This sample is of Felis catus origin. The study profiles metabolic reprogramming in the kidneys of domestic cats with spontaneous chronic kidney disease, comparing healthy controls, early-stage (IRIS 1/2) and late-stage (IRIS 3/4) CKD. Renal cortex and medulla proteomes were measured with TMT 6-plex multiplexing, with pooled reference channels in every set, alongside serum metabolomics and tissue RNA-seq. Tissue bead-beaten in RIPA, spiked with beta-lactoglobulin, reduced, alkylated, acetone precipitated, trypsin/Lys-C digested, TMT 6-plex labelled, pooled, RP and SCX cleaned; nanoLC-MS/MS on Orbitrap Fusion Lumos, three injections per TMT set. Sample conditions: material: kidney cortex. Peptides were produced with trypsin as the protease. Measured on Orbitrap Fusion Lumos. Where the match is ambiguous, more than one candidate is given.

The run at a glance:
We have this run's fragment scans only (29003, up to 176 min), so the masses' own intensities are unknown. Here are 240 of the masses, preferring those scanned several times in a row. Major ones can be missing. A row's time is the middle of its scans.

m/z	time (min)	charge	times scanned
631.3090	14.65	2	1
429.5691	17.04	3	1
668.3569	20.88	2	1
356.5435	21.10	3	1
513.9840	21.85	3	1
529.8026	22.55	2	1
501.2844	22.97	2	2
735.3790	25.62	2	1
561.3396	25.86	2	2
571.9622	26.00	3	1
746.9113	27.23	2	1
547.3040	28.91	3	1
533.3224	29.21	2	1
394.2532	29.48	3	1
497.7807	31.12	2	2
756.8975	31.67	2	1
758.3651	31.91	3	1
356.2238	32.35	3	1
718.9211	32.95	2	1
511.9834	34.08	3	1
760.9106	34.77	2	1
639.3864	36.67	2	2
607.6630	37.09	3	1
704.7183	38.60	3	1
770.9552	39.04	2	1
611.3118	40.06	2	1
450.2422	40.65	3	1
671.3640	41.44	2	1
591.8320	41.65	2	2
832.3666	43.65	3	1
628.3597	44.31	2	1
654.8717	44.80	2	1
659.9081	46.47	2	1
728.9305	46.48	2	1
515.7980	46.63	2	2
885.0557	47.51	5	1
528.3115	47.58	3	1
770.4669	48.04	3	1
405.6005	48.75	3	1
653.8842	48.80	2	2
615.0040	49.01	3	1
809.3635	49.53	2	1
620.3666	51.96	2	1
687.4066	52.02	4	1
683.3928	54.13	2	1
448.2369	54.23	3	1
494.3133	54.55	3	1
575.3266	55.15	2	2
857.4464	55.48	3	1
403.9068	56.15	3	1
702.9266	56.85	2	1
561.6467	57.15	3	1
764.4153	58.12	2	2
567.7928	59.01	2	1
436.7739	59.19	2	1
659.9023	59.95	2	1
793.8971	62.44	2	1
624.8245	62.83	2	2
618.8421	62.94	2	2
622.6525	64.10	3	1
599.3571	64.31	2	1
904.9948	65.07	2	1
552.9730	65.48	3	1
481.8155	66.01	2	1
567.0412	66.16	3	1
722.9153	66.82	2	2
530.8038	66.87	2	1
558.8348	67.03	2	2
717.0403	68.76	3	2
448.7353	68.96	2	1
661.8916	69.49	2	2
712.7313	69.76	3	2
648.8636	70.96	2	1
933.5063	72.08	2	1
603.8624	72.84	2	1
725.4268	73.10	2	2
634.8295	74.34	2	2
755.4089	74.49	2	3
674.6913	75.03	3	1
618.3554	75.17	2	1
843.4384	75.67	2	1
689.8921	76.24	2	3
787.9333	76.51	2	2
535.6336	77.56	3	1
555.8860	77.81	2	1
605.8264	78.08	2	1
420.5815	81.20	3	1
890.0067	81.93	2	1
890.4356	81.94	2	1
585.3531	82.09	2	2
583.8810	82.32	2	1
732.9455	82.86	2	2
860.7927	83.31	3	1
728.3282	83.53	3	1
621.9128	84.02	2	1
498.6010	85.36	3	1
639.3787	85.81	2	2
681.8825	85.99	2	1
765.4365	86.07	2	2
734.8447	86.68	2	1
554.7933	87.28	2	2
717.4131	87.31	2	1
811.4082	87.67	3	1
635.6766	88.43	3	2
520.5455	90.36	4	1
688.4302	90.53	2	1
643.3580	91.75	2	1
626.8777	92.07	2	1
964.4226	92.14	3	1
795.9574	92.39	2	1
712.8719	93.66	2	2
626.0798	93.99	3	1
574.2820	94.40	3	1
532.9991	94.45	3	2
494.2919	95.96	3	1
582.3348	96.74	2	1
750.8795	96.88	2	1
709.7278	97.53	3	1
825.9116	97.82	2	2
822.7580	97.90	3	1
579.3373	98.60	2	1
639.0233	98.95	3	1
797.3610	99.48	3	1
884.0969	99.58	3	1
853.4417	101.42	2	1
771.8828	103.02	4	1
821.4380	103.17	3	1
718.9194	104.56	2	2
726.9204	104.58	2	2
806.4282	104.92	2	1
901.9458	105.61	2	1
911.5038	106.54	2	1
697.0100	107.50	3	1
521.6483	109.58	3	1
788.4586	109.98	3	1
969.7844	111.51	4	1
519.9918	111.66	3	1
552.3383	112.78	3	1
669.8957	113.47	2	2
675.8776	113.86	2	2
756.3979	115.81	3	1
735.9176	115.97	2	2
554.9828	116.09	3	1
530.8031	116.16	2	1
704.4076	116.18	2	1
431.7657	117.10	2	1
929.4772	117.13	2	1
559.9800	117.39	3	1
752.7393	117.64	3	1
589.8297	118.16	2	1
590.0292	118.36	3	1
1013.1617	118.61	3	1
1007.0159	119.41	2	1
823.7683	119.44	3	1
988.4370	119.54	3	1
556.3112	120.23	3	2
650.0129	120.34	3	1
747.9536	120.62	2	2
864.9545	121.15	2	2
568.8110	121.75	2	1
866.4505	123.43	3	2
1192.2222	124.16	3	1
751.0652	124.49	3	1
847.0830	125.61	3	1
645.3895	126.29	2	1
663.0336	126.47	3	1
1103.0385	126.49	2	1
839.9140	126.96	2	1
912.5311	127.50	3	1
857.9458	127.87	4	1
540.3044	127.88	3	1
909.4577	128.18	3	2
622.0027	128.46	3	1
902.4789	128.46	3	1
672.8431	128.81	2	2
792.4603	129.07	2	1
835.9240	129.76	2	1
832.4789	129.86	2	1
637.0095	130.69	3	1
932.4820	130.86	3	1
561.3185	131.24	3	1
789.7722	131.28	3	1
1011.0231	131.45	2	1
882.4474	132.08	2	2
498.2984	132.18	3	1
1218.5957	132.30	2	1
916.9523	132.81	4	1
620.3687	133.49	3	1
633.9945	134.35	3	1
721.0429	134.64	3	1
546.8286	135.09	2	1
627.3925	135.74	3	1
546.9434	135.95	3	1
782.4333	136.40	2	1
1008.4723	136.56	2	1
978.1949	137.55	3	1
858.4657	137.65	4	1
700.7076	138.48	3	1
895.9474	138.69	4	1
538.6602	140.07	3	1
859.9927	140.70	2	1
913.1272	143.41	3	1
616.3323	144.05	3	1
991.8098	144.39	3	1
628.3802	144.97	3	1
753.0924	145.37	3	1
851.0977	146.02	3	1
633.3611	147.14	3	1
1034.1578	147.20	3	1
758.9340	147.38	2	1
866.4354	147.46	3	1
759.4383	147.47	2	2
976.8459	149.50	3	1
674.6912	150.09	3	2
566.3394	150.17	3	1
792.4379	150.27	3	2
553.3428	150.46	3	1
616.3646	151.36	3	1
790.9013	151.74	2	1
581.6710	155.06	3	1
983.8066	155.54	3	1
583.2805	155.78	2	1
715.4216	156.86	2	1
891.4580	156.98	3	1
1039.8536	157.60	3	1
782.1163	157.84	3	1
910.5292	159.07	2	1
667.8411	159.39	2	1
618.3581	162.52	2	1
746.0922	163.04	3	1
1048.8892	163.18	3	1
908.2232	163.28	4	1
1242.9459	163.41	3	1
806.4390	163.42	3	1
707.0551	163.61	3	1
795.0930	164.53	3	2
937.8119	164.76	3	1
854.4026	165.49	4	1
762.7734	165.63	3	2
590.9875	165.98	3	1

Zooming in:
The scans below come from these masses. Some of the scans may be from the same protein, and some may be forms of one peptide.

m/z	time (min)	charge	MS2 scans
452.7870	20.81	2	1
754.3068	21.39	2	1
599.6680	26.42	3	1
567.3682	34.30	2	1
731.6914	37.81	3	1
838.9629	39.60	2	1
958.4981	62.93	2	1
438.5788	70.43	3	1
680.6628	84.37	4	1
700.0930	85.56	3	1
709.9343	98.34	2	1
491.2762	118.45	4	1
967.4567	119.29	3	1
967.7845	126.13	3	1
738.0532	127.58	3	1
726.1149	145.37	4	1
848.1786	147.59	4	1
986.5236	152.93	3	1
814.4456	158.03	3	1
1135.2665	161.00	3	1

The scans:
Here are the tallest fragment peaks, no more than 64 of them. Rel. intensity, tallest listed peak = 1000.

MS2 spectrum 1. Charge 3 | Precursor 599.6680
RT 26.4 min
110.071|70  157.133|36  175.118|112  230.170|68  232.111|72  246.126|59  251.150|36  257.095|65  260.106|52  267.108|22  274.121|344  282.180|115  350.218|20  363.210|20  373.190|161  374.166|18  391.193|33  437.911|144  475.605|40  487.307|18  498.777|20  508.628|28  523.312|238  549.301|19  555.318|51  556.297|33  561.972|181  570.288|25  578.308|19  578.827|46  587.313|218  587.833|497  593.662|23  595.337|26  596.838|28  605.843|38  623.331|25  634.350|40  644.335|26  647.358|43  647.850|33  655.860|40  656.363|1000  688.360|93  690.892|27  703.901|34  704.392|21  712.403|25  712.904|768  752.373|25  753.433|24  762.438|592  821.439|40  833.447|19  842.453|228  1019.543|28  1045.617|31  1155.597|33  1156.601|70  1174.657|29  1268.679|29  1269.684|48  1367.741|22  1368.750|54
Fragment ions: {"imm. H": 110.071, "y1": 175.118, "whole tag": 230.170, "int. C[+57.0215]V-CO": 232.111, "a2": 246.126, "int. LH": 251.150, "int. C[+57.0215]V": 260.106, "int. HE": 267.108, "b2": 274.121, "int. VLH": 350.218, "b3": 373.190, "y3-NH3": 374.166, "y3": 391.193, "y10³⁺": 475.605, "int. EK[+229.1629]": 487.307, "y11³⁺": 508.628, "y7²⁺": 523.312, "b7²⁺": 555.318, "y12³⁺": 561.972, "y5-NH3": 570.288, "y8-H2O²⁺": 578.827, "y5": 587.313, "y8²⁺": 587.833, "prec-H2O³⁺": 593.662, "a5": 595.337, "b8-H2O²⁺": 596.838, "b8²⁺": 605.843, "b5": 623.331, "y9-H2O²⁺": 647.358, "y9-NH3²⁺": 647.850, "y9²⁺": 656.363, "y6": 688.360, "b10²⁺": 703.901, "y10-NH3²⁺": 704.392, "y10²⁺": 712.904, "b6": 752.373, "y11-H2O²⁺": 753.433, "y11²⁺": 762.438, "y12-H2O²⁺": 833.447, "y12²⁺": 842.453, "y7": 1045.617, "y8": 1174.657}
Peptide: LC[+57.0215]VLHEK[+229.1629]TPVSER (99%)
From: Albumin (ALB, P49064)

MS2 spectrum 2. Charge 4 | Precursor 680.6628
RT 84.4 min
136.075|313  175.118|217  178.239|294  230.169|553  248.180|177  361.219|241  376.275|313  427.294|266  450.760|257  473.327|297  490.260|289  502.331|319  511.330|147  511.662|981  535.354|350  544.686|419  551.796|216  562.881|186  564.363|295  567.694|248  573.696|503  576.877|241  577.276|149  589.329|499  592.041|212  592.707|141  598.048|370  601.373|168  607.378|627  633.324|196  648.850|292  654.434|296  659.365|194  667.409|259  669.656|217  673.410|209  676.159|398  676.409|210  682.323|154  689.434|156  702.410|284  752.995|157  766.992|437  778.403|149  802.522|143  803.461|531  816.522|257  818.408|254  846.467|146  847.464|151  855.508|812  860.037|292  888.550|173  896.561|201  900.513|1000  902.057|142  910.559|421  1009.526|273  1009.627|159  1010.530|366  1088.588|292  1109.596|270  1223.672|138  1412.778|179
Fragment ions: {"imm. Y": 136.075, "y1": 175.118, "whole tag": 230.169, "y3": 361.219, "y8²⁺": 450.760, "y4": 490.260, "b7³⁺": 511.662, "b8³⁺": 544.686, "b9³⁺": 573.696, "y5": 589.329, "b10³⁺": 607.378, "b5²⁺": 654.434, "b12³⁺": 673.410, "prec-H2O⁴⁺": 676.159, "prec-NH3⁴⁺": 676.409, "y6": 702.410, "b7²⁺": 766.992, "y7": 803.461, "b8²⁺": 816.522, "b9²⁺": 860.037, "y8": 900.513, "b10-NH3²⁺": 902.057, "b10²⁺": 910.559, "y10": 1088.588, "y13": 1412.778}
Peptide: [+229.1629]-YTK[+229.1629]K[+229.1629]VPQVSTPTLVEVSR (99%)
From: Albumin (ALB, P49064)

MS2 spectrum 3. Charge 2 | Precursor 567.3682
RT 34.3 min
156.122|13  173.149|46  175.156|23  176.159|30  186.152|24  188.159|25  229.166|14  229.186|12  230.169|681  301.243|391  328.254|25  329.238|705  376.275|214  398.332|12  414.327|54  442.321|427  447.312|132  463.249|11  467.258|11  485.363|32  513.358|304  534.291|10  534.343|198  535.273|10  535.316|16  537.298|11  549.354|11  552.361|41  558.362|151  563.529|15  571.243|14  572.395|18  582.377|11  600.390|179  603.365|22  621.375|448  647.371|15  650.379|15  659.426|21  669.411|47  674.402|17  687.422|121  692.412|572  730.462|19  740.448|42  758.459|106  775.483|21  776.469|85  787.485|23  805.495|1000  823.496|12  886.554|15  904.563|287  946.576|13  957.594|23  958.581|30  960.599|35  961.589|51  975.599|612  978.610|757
Fragment ions: {"whole tag": 230.169, "a1": 301.243, "b1": 329.238, "y1": 376.275, "a2": 414.327, "b2": 442.321, "y2": 447.312, "a3": 485.363, "b3": 513.358, "y3": 534.343, "prec-H2O²⁺": 558.362, "a4": 572.395, "b4-H2O": 582.377, "b4": 600.390, "y4-H2O": 603.365, "y4": 621.375, "a5": 659.426, "b5-H2O": 669.411, "y5-H2O": 674.402, "b5": 687.422, "y5": 692.412, "a6": 730.462, "b6-H2O": 740.448, "b6": 758.459, "y6-H2O": 787.485, "y6": 805.495}
Peptide: [+229.1629]-VLASSAK[+229.1629] (99%)
From: Albumin (ALB, P49064)

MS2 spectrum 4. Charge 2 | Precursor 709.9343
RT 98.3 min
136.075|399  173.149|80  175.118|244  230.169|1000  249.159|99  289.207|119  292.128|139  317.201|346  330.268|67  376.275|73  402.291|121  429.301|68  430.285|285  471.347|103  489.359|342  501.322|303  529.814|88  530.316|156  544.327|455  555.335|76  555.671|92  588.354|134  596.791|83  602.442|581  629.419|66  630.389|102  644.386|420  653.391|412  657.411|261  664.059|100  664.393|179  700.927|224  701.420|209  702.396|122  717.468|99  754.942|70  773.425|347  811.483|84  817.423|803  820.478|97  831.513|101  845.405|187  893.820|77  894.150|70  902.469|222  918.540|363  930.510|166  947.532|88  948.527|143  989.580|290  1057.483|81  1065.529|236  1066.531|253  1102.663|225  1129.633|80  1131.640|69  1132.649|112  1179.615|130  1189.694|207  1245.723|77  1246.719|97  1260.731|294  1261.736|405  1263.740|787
Fragment ions: {"whole tag": 230.169, "a1": 289.207, "b1": 317.201, "a2": 402.291, "b2": 430.285, "y2-H2O": 471.347, "y2": 489.359, "b3": 501.322, "b4": 588.354, "y3": 602.442, "b8²⁺": 644.386, "prec-H2O²⁺": 700.927, "prec-NH3²⁺": 701.420, "b5": 702.396, "y4": 717.468, "b6": 817.423, "y5": 831.513, "y6": 918.540, "b7": 930.510, "y7": 989.580, "y8": 1102.663}
Peptide: [+229.1629]-SLASNDLK[+229.1629]L (99%)
From: 3-hydroxyisobutyryl-CoA hydrolase (HIBCH, A0ABI7ZCK7)

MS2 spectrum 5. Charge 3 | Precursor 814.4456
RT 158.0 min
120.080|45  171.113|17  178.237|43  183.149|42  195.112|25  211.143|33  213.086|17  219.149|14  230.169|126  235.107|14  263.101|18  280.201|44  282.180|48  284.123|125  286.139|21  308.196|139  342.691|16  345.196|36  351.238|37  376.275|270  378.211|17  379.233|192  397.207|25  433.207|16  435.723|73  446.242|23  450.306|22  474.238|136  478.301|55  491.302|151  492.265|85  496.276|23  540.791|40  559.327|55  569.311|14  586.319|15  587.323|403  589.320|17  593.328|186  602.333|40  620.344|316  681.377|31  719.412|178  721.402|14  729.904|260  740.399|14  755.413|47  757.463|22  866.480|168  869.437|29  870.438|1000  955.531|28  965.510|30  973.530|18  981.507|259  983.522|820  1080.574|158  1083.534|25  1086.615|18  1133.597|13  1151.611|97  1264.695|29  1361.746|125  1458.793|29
Fragment ions: {"imm. F": 120.080, "int. AV": 171.113, "int. LP-CO": 183.149, "int. PP": 195.112, "int. LP": 211.143, "whole tag": 230.169, "int. DF-CO": 235.107, "int. DF": 263.101, "int. LPA": 282.180, "int. PAD": 284.123, "int. AVD": 286.139, "int. LPP": 308.196, "b1": 345.196, "y1": 376.275, "int. PPLA": 379.233, "int. LPAD": 397.207, "int. AVDF": 433.207, "a2": 446.242, "b2": 474.238, "int. PPLAV": 478.301, "y2": 491.302, "int. PLAVD": 496.276, "y7²⁺": 540.791, "a3": 559.327, "b3-H2O": 569.311, "b3": 587.323, "int. PPLAVD": 593.328, "y3-H2O": 602.333, "y3": 620.344, "y10²⁺": 681.377, "y4": 719.412, "y11²⁺": 729.904, "b5": 755.413, "y5": 866.480, "b6": 870.438, "a7": 955.531, "b7-H2O": 965.510, "y6": 981.507, "b7": 983.522, "b8": 1080.574, "y8-H2O": 1133.597, "y8": 1151.611, "y9": 1264.695, "b11": 1361.746, "y11": 1458.793}
Peptide: [+229.1629]-DELPADLPPLAVDFVEDK[+229.1629] (99%)
From: Albumin (ALB, P49064)

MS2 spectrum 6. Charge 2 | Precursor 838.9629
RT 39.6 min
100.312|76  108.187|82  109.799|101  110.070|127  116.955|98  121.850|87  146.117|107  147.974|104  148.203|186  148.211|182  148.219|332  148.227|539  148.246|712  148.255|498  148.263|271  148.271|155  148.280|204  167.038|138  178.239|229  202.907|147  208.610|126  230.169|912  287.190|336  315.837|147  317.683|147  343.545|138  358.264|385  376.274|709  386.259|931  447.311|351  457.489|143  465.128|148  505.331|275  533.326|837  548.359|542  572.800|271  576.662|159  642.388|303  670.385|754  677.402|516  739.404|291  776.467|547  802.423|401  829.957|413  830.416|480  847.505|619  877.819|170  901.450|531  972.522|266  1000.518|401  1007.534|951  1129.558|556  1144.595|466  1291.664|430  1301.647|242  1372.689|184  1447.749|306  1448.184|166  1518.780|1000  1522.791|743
Fragment ions: {"imm. H": 110.070, "whole tag": 230.169, "b1": 287.190, "a2": 358.264, "y1": 376.274, "b2": 386.259, "y2": 447.311, "a3": 505.331, "b3": 533.326, "y3": 548.359, "y8²⁺": 572.800, "a4": 642.388, "b4": 670.385, "y4": 677.402, "y5": 776.467, "a5": 802.423, "prec-H2O²⁺": 829.957, "b5": 830.416, "y6": 847.505, "b6": 901.450, "a7": 972.522, "b7": 1000.518, "y7": 1007.534, "b8": 1129.558, "y8": 1144.595, "y9": 1291.664, "b10": 1301.647}
Peptide: [+229.1629]-GVFHC[+57.0215]AVETAK[+229.1629] (99%)
From: Large ribosomal subunit protein bL12 oligomerization domain-containing protein (MRPL12, A0ABI7ZN58)

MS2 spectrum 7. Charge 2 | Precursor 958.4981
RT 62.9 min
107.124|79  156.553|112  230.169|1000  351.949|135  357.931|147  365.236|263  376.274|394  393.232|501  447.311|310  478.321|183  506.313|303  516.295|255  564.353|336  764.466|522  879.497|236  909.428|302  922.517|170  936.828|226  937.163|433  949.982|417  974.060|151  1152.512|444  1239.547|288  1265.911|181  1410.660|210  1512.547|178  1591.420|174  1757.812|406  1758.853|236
Fragment ions: {"whole tag": 230.169, "a1": 365.236, "y1": 376.274, "b1": 393.232, "a2": 478.321, "b2": 506.313, "y3": 564.353, "y5": 764.466, "y6": 879.497, "b5": 909.428, "prec-NH3²⁺": 949.982, "b7": 1152.512, "b8": 1239.547, "y10": 1410.660}
Peptide: [+229.1629]-YIC[+57.0215]ENQDSISTK[+229.1629] (99%)
From: Albumin (ALB, P49064)

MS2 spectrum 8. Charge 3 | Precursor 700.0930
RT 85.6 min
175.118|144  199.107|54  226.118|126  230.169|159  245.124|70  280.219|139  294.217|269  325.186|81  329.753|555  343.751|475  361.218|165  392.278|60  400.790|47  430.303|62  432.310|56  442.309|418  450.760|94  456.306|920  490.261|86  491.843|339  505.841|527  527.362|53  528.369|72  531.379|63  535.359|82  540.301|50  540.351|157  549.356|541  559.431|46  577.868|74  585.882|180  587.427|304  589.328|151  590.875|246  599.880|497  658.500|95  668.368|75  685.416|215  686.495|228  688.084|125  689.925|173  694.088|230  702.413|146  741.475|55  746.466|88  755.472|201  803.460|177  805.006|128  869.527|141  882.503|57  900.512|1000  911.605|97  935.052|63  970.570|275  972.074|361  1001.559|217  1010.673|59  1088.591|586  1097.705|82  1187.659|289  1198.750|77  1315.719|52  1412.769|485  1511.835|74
Compared with scan 2, this peptide measures about 621.36 Da lighter. The peaks in common include that scan's y4, y5, y6, y7, y8, y8²⁺, y10 and y13. Moved by the same mass, divided by the ion's charge: scan 2's b5²⁺ to 343.751 (b2²⁺ here), b7²⁺ to 456.306 (b4²⁺ here), b8²⁺ to 505.841 (b5²⁺ here), b9²⁺ to 549.356 (b6²⁺ here), b10²⁺ to 599.880 (b7²⁺ here).
Fragment ions: {"y1": 175.118, "int. TP": 199.107, "int. PQ": 226.118, "whole tag": 230.169, "y2-NH3": 245.124, "b1²⁺": 294.217, "int. VPQ": 325.186, "b2²⁺": 343.751, "y3": 361.218, "b3²⁺": 392.278, "y8²⁺": 450.760, "b4²⁺": 456.306, "y4": 490.261, "b5²⁺": 505.841, "int. PTLVE": 540.301, "b6-H2O²⁺": 540.351, "b6²⁺": 549.356, "a1": 559.431, "b1": 587.427, "y5": 589.328, "b7-H2O²⁺": 590.875, "b7²⁺": 599.880, "a2": 658.500, "b2": 686.495, "b9-H2O²⁺": 689.925, "prec-H2O³⁺": 694.088, "y6": 702.413, "b10-H2O²⁺": 746.466, "b10²⁺": 755.472, "y7": 803.460, "b11²⁺": 805.006, "b12²⁺": 869.527, "y8-H2O": 882.503, "y8": 900.512, "b4": 911.605, "y9": 1001.559, "b5": 1010.673, "y10": 1088.591, "b6": 1097.705, "y11": 1187.659, "b7": 1198.750, "y12": 1315.719, "y13": 1412.769, "y14": 1511.835}
Peptide: [+229.1629]-K[+229.1629]VPQVSTPTLVEVSR (99%)
From: Albumin (ALB, P49064)

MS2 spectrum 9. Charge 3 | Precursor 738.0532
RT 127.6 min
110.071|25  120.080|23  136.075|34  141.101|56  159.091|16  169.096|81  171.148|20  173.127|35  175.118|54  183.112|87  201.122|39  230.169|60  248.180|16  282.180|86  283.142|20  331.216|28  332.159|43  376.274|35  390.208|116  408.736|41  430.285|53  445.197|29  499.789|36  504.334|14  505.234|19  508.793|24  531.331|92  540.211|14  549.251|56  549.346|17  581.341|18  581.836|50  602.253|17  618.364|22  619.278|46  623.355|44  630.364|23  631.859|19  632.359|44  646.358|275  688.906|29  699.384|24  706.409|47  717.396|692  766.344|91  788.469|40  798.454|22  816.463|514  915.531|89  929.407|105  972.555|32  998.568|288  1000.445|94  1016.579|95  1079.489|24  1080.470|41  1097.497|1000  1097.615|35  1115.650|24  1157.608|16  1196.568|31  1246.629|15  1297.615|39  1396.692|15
Fragment ions: none made
Peptide: not identified

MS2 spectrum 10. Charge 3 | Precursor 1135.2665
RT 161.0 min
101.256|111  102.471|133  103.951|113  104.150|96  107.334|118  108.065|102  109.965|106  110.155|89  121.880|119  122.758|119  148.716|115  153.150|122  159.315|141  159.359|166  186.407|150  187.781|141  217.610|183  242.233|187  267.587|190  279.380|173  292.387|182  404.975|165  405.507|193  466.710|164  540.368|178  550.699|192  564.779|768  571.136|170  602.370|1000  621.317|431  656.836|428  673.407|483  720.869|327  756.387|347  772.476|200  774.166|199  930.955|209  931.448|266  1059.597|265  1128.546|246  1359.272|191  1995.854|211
Fragment ions: {"b8²⁺": 564.779, "y3": 602.370, "b9²⁺": 621.317, "b10²⁺": 656.836, "y4": 673.407, "b11²⁺": 720.869, "b12²⁺": 756.387, "y5": 772.476, "b15²⁺": 930.955, "y7": 1059.597, "b8": 1128.546}
Peptide: [+229.1629]-DGHFALEELAQAGYEVVGLDWTVAPEK[+229.1629] via the M+1 peak (90%)
From: Uroporphyrinogen decarboxylase (UROD, A0ABI7ZV93)

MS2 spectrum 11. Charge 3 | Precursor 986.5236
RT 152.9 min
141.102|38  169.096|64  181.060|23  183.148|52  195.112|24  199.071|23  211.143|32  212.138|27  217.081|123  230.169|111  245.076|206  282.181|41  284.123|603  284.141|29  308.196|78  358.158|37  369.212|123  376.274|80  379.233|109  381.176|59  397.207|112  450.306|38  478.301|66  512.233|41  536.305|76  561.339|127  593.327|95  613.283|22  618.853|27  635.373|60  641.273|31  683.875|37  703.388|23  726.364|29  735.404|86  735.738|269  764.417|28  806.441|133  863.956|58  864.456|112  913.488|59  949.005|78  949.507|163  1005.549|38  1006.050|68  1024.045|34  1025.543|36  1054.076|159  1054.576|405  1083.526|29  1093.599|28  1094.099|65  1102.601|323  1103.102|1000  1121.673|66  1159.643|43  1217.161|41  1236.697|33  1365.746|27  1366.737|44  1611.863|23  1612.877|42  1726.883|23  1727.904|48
Fragment ions: {"a2": 217.081, "whole tag": 230.169, "b2": 245.076, "int. LPA": 282.181, "int. PAD": 284.123, "int. LPP": 308.196, "b3": 358.158, "y1": 376.274, "int. PPLA": 379.233, "int. LPAD": 397.207, "int. PPLAV": 478.301, "y2": 536.305, "y5²⁺": 561.339, "int. PPLAVD": 593.327, "a6": 613.283, "y6²⁺": 618.853, "y3": 635.373, "b6": 641.273, "y4": 764.417, "y9²⁺": 806.441, "y10²⁺": 863.956, "y10²⁺ iso1": 864.456, "y11²⁺": 913.488, "y12²⁺": 949.005, "y12²⁺ iso1": 949.507, "y13²⁺": 1005.549, "y13²⁺ iso1": 1006.050, "y14²⁺": 1054.076, "y15-H2O²⁺": 1093.599, "y15-H2O²⁺ iso1": 1094.099, "y15²⁺": 1102.601, "y5": 1121.673, "y6": 1236.697, "y7": 1365.746, "y9": 1611.863, "y9 iso1": 1612.877}
Peptide: DELPADLPPLAVDFVEDK[+229.1629]EVC[+57.0215]K[+229.1629] (99%)
From: Albumin (ALB, P49064)

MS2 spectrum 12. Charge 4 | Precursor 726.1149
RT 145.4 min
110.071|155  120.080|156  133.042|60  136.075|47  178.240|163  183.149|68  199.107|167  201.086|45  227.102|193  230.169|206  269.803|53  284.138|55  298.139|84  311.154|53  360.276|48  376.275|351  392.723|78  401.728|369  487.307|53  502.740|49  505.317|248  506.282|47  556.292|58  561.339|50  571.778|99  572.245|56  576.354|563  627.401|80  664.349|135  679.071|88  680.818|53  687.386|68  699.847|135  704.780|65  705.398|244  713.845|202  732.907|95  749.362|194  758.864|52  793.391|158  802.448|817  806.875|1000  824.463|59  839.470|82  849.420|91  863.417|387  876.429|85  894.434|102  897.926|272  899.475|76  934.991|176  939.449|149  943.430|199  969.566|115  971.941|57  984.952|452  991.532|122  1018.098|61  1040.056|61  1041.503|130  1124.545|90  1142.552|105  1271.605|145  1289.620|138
Fragment ions: {"imm. H": 110.071, "imm. F": 120.080, "imm. C(cam)": 133.042, "int. PE-CO": 199.107, "int. AE": 201.086, "int. PE": 227.102, "whole tag": 230.169, "int. PEA": 298.139, "y1": 376.275, "y5-H2O²⁺": 392.723, "y5²⁺": 401.728, "y2-H2O": 487.307, "y2": 505.317, "b2": 506.282, "y3": 576.354, "b4": 664.349, "y4-H2O": 687.386, "y4": 705.398, "b10²⁺": 713.845, "b11²⁺": 749.362, "b5": 793.391, "y5": 802.448, "b12²⁺": 806.875, "b13²⁺": 863.417, "b6-H2O": 876.429, "b6": 894.434, "b14²⁺": 943.430, "b15-H2O²⁺": 984.952, "b7": 1041.503, "b8-H2O": 1124.545, "b8": 1142.552, "b9-H2O": 1271.605, "b9": 1289.620}
Peptide: [+229.1629]-EFSAETFTFHADLC[+57.0215]TLPEAEK[+229.1629] (99%)
From: Albumin (ALB, P49064)

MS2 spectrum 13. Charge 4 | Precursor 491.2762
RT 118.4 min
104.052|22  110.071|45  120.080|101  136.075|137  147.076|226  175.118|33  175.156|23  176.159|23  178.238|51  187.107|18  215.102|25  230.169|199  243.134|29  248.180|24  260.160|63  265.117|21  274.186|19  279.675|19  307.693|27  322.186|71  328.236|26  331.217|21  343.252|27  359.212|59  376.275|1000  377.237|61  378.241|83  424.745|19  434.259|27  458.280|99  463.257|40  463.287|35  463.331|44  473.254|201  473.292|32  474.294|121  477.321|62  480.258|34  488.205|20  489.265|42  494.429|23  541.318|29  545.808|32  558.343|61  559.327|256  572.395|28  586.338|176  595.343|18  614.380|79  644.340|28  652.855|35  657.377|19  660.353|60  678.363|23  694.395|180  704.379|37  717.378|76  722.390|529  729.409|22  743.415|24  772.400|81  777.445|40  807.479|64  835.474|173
Fragment ions: {"imm. H": 110.071, "imm. Y": 136.075, "int. DV-CO": 187.107, "int. DV": 215.102, "whole tag": 230.169, "int. LE": 243.134, "y3²⁺": 307.693, "a1": 331.217, "b1": 359.212, "y1": 376.275, "y5²⁺": 424.745, "b2": 473.254, "y2": 477.321, "y6-H2O²⁺": 480.258, "y6²⁺": 489.265, "y7²⁺": 545.808, "a3": 558.343, "b3": 586.338, "y8²⁺": 595.343, "y3": 614.380, "y9-NH3²⁺": 644.340, "y9²⁺": 652.855, "b4": 657.377, "b5": 772.400, "y4": 777.445}
Peptide: [+229.1629]-ENIADVLEAYHTK[+229.1629] via the M+1 peak (99%)
From: 3-hydroxyisobutyryl-CoA hydrolase (HIBCH, A0ABI7ZCK7)

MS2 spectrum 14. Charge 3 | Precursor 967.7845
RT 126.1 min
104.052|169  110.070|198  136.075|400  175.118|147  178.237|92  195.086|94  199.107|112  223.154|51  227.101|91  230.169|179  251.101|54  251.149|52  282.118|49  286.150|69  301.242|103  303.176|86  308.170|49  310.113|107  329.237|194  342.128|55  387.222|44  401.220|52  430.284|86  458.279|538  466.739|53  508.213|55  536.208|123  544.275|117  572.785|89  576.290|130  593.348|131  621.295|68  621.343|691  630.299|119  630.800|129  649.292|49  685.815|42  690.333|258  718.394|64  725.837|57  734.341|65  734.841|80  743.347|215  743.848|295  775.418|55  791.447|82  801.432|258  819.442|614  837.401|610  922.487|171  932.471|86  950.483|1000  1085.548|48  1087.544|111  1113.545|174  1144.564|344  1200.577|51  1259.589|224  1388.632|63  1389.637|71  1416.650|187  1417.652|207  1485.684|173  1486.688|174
Fragment ions: {"imm. M": 104.052, "imm. H": 110.070, "imm. Y": 136.075, "y1": 175.118, "int. GH": 195.086, "int. PT": 199.107, "int. HL-CO": 223.154, "int. PE": 227.101, "whole tag": 230.169, "int. YS": 251.101, "int. HL": 251.149, "y2-NH3": 286.150, "a1": 301.242, "y2": 303.176, "int. GHL": 308.170, "int. N[+0.9840]GH": 310.113, "b1": 329.237, "int. DPE": 342.128, "a2": 430.284, "b2": 458.279, "int. PEN[+0.9840]GH": 536.208, "y8²⁺": 544.275, "y9²⁺": 572.785, "y4": 576.290, "a3": 593.348, "b3": 621.343, "y10²⁺": 630.299, "y10²⁺ iso1": 630.800, "int. PEN[+0.9840]GHL": 649.292, "y11-H2O²⁺": 685.815, "y5": 690.333, "b4": 718.394, "y12-H2O²⁺": 734.341, "y12-H2O²⁺ iso1": 734.841, "y12²⁺": 743.347, "y12²⁺ iso1": 743.848, "a5": 791.447, "b5-H2O": 801.432, "b5": 819.442, "y6": 837.401, "a6": 922.487, "b6-H2O": 932.471, "b6": 950.483, "a7": 1085.548, "y8": 1087.544, "b7": 1113.545, "y9": 1144.564, "b8": 1200.577, "y10": 1259.589, "y11": 1388.632, "y11 iso1": 1389.637, "b10": 1416.650, "b10 iso1": 1417.652, "y12": 1485.684, "y12 iso1": 1486.688}
Peptide: [+229.1629]-VEYPTMYSTDPEN[+0.9840]GHLFNC[+57.0215]IQR (90%)
From: Microsomal glutathione S-transferase 3 (MGST3, A0ABI7W1S3)

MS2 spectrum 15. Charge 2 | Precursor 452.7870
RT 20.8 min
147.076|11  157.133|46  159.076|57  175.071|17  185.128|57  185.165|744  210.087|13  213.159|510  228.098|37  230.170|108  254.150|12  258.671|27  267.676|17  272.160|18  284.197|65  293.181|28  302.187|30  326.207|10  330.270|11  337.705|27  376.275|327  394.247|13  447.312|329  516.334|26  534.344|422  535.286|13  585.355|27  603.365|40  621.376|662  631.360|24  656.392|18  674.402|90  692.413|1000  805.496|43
Compared with scan 3, this peptide measures about 229.16 Da lighter. The peaks in common include that scan's y1, y2, y3, y4, y5 and y6. Moved by the same mass: scan 3's b2 to 213.159, b3 to 284.197.
Fragment ions: {"int. SS-CO": 147.076, "int. LA-CO": 157.133, "int. AS": 159.076, "int. SS": 175.071, "int. LA": 185.128, "a2": 185.165, "b2": 213.159, "whole tag": 230.170, "int. LAS-H2O": 254.150, "int. LAS": 272.160, "b3": 284.197, "y4-H2O²⁺": 302.187, "y5-H2O²⁺": 337.705, "y1": 376.275, "y6-H2O²⁺": 394.247, "y2": 447.312, "y3-H2O": 516.334, "y3": 534.344, "y4-H2O": 603.365, "y4": 621.376, "y5-H2O": 674.402, "y5": 692.413, "y6": 805.496}
Peptide: VLASSAK[+229.1629] (99%)
From: Albumin (ALB, P49064)

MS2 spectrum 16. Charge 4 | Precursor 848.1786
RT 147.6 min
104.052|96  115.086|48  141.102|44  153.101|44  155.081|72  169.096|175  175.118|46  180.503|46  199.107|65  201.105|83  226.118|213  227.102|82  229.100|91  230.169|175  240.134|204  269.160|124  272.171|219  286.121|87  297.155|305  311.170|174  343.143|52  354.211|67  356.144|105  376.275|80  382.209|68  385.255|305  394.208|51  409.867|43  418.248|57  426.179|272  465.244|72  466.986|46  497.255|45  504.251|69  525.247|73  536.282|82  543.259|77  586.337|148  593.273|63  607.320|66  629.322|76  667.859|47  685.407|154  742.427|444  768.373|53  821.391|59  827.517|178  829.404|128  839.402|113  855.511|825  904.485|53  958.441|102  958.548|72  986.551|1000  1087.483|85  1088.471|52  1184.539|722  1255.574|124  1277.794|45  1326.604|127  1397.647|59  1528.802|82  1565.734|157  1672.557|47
Fragment ions: {"imm. M": 104.052, "int. AP-CO": 141.102, "int. PG": 155.081, "int. AP": 169.096, "y1": 175.118, "int. PE-CO": 199.107, "int. MP-CO": 201.105, "int. PGA": 226.118, "int. PE": 227.102, "int. MP": 229.100, "whole tag": 230.169, "int. AAP": 240.134, "y2": 272.171, "int. PMG": 286.121, "int. PGAA": 297.155, "int. AAPA": 311.170, "int. PMGG": 343.143, "int. PEE": 356.144, "int. PAAAA": 382.209, "y3": 385.255, "int. PGAAP": 394.208, "int. PGAAPA": 465.244, "int. PMGGTV": 543.259, "b3": 586.337, "y5": 629.322, "b4": 685.407, "b5": 742.427, "a6": 827.517, "y7": 829.404, "b6": 855.511, "y8": 958.441, "b7": 986.551, "y9": 1087.483, "y10": 1184.539, "y11": 1255.574, "y12": 1326.604, "y13": 1397.647, "b13": 1528.802, "y15": 1565.734}
Peptide: [+229.1629]-IQDVGLMPMGGTVPGAAPAAAAPEEAEEDIPR (99%)
From: Large ribosomal subunit protein bL12 oligomerization domain-containing protein (MRPL12, A0ABI7ZN58)

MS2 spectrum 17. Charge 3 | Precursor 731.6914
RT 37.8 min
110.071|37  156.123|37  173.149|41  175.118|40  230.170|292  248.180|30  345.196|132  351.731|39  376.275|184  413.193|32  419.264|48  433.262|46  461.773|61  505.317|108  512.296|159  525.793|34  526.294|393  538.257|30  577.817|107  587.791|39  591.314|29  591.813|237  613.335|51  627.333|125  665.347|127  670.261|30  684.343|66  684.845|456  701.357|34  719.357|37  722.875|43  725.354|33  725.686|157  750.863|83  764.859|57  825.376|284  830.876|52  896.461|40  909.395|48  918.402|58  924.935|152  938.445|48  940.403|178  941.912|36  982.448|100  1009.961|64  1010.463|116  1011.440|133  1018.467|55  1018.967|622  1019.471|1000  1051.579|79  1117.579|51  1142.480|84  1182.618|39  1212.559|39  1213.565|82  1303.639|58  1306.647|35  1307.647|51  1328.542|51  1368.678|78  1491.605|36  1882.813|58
Fragment ions: {"whole tag": 230.170, "b1": 345.196, "b2²⁺": 351.731, "y1": 376.275, "y4²⁺": 413.193, "b3²⁺": 433.262, "b4²⁺": 461.773, "y2": 505.317, "b5²⁺": 526.294, "b6²⁺": 591.813, "b7²⁺": 627.333, "y3": 665.347, "b8²⁺": 684.845, "prec-H2O³⁺": 725.686, "b9²⁺": 764.859, "y4": 825.376, "b11²⁺": 909.395, "y11²⁺": 924.935, "y5": 940.403, "y6": 1011.440, "b5": 1051.579, "y7": 1142.480, "b6": 1182.618, "y9": 1328.542, "b8": 1368.678, "y10": 1491.605}
Peptide: [+229.1629]-DK[+229.1629]YGEMADC[+57.0215]C[+57.0215]EK[+229.1629] (99%)
From: Albumin (ALB, P49064)

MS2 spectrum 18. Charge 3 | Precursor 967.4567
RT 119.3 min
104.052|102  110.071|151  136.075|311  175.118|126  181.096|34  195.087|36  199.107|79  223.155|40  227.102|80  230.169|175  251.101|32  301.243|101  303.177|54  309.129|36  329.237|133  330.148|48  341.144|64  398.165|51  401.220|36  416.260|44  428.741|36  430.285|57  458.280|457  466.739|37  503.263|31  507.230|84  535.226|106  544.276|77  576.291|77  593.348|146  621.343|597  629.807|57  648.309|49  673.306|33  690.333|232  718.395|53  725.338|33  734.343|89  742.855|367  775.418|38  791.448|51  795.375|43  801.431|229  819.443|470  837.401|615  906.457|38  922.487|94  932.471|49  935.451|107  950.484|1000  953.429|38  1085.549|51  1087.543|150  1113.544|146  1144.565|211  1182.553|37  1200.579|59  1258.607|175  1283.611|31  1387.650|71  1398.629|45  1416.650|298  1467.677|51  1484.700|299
Against scan 14, the neutral mass is about 0.98 Da lighter. Recurring here: scan 14's y1, y2, y4, y5, y6, y8, y8²⁺ and y9. Shifted by that mass, divided by the ion's charge: that scan's y10 to 1258.607, y10²⁺ to 629.807, y11 to 1387.650, y12 to 1484.700, y12²⁺ to 742.855.
Fragment ions: {"imm. M": 104.052, "imm. H": 110.071, "imm. Y": 136.075, "y1": 175.118, "int. PT-H2O": 181.096, "int. GH": 195.087, "int. PT": 199.107, "int. PE": 227.102, "whole tag": 230.169, "int. YS": 251.101, "a1": 301.243, "y2": 303.177, "int. NGH": 309.129, "b1": 329.237, "int. PTM": 330.148, "int. PEN": 341.144, "int. PENG": 398.165, "y3": 416.260, "a2": 430.285, "b2": 458.280, "int. PENGH": 535.226, "y8²⁺": 544.276, "y4": 576.291, "a3": 593.348, "b3": 621.343, "y10²⁺": 629.807, "int. PENGHL": 648.309, "y5-NH3": 673.306, "y5": 690.333, "b4": 718.395, "y12-NH3²⁺": 734.343, "y12²⁺": 742.855, "a5": 791.448, "b5-H2O": 801.431, "b5": 819.443, "y6": 837.401, "a6": 922.487, "b6-H2O": 932.471, "b6": 950.484, "a7": 1085.549, "y8": 1087.543, "b7": 1113.544, "y9": 1144.565, "b8": 1200.579, "y10": 1258.607, "b9-H2O": 1283.611, "y11": 1387.650, "b10-H2O": 1398.629, "b10": 1416.650, "y12-NH3": 1467.677, "y12": 1484.700}
Peptide: [+229.1629]-VEYPTMYSTDPENGHLFNC[+57.0215]IQR (99%)
From: Microsomal glutathione S-transferase 3 (MGST3, A0ABI7W1S3)

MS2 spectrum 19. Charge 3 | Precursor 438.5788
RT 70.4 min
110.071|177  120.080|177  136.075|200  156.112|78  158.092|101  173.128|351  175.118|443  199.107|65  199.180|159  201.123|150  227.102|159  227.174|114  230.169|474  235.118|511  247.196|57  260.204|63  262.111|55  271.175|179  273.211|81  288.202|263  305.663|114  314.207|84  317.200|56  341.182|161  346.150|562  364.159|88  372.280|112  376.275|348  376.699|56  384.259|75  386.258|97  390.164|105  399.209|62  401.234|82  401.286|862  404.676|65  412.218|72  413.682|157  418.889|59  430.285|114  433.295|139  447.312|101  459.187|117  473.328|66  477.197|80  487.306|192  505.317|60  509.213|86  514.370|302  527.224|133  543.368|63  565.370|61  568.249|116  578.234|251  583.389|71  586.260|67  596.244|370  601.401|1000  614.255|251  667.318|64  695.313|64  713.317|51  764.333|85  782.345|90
Fragment ions: {"imm. H": 110.071, "imm. Y": 136.075, "y1-NH3": 158.092, "int. SL-CO": 173.128, "y1": 175.118, "int. PE-CO": 199.107, "int. LL-CO": 199.180, "int. SL": 201.123, "int. PE": 227.102, "int. LL": 227.174, "b2": 235.118, "y2-NH3": 271.175, "y2": 288.202, "int. SLL": 314.207, "b3-H2O": 346.150, "b3": 364.159, "y3-NH3": 384.259, "int. PEY": 390.164, "y3": 401.286, "int. PEYS": 477.197, "b4-H2O": 509.213, "y4": 514.370, "b4": 527.224, "y5-H2O": 583.389, "a5": 586.260, "b5-H2O": 596.244, "y5": 601.401, "b5": 614.255, "b6-H2O": 695.313, "b6": 713.317, "b7-H2O": 782.345}
Peptide: HPEYSVSLLLR (99%)
From: Albumin (ALB, P49064)

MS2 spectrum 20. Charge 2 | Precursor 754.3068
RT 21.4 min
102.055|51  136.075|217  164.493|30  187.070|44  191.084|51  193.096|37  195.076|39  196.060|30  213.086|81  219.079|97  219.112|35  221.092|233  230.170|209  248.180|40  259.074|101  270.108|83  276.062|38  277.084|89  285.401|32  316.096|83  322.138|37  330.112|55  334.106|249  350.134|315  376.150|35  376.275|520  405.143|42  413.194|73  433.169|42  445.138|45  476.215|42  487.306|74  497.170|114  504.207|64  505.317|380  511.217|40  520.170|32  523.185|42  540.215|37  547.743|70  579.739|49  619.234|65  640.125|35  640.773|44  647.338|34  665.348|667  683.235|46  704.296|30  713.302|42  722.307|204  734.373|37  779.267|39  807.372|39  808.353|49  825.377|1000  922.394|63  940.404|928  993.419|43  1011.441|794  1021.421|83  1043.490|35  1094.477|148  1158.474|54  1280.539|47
Against scan 17, this peptide measures about 685.45 Da lighter. Shared peaks include scan 17's y1, y2, y3, y4, y5 and y6. Shifted by that mass: scan 17's b6 to 497.170 (b4 here), b8 to 683.235 (b6 here).
Fragment ions: {"imm. E": 102.055, "imm. Y": 136.075, "int. GE": 187.070, "int. M[+15.9949]A-CO": 191.084, "a2": 193.096, "int. M[+15.9949]A": 219.079, "b2": 221.092, "whole tag": 230.170, "int. EM[+15.9949]-H2O": 259.074, "int. DC[+57.0215]": 276.062, "int. EM[+15.9949]": 277.084, "int. GEM[+15.9949]-H2O": 316.096, "a3": 322.138, "int. GEM[+15.9949]": 334.106, "b3": 350.134, "y1": 376.275, "int. GEM[+15.9949]A": 405.143, "b4-CH4SO": 433.169, "y2-H2O": 487.306, "b4": 497.170, "b5-CH4SO": 504.207, "y2": 505.317, "y7-CH4SO²⁺": 547.743, "y7²⁺": 579.739, "b6-CH4SO": 619.234, "y3-H2O": 647.338, "y3": 665.348, "b6": 683.235, "prec-CH4SO²⁺": 722.307, "b7-CH4SO": 779.267, "y4-H2O": 807.372, "y4-NH3": 808.353, "y4": 825.377, "y5-H2O": 922.394, "y5": 940.404, "y6": 1011.441, "y7-CH4SO": 1094.477, "y7": 1158.474, "y9-CH4SO": 1280.539}
Peptide: YGEM[+15.9949]ADC[+57.0215]C[+57.0215]EK[+229.1629] (99%)
From: Albumin (ALB, P49064)

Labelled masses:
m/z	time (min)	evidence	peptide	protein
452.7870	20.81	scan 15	VLASSAK[+229.1629]	ALB
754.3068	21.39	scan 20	YGEM[+15.9949]ADC[+57.0215]C[+57.0215]EK[+229.1629]	ALB
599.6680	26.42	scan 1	LC[+57.0215]VLHEK[+229.1629]TPVSER	ALB
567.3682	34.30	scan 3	[+229.1629]-VLASSAK[+229.1629]	ALB
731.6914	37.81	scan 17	[+229.1629]-DK[+229.1629]YGEMADC[+57.0215]C[+57.0215]EK[+229.1629]	ALB
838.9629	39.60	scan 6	[+229.1629]-GVFHC[+57.0215]AVETAK[+229.1629]	MRPL12
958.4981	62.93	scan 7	[+229.1629]-YIC[+57.0215]ENQDSISTK[+229.1629]	ALB
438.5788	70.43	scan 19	HPEYSVSLLLR	ALB
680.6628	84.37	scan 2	[+229.1629]-YTK[+229.1629]K[+229.1629]VPQVSTPTLVEVSR	ALB
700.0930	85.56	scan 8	[+229.1629]-K[+229.1629]VPQVSTPTLVEVSR	ALB
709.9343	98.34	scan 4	[+229.1629]-SLASNDLK[+229.1629]L	HIBCH
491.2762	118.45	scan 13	[+229.1629]-ENIADVLEAYHTK[+229.1629] via the M+1 peak	HIBCH
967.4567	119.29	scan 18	[+229.1629]-VEYPTMYSTDPENGHLFNC[+57.0215]IQR	MGST3
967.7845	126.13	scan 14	[+229.1629]-VEYPTMYSTDPEN[+0.9840]GHLFNC[+57.0215]IQR	MGST3
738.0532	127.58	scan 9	not assigned	-
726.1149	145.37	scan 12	[+229.1629]-EFSAETFTFHADLC[+57.0215]TLPEAEK[+229.1629]	ALB
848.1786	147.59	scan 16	[+229.1629]-IQDVGLMPMGGTVPGAAPAAAAPEEAEEDIPR	MRPL12
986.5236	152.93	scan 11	DELPADLPPLAVDFVEDK[+229.1629]EVC[+57.0215]K[+229.1629]	ALB
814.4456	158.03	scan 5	[+229.1629]-DELPADLPPLAVDFVEDK[+229.1629]	ALB
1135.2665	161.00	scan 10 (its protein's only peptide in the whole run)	[+229.1629]-DGHFALEELAQAGYEVVGLDWTVAPEK[+229.1629] via the M+1 peak	UROD (rests on one peptide)

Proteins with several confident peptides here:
- Scans 1, 2, 3, 5, 7, 8, 11, 12, 15, 17, 19 and 20: 11 peptides of Albumin (ALB, P49064). These scans cover residues 106-117, 213-219, 287-298, 320-341, 362-372, 435-452, 484-496 and 525-545 of its 608 residues.
- Scans 4 and 13: 2 peptides of 3-hydroxyisobutyryl-CoA hydrolase (HIBCH, A0ABI7ZCK7). These scans cover residues 238-250 and 410-418 of its 418 residues.
- Scans 6 and 16: 2 peptides of Large ribosomal subunit protein bL12 oligomerization domain-containing protein (MRPL12, A0ABI7ZN58). These scans cover residues 92-123 and 365-375 of its 416 residues.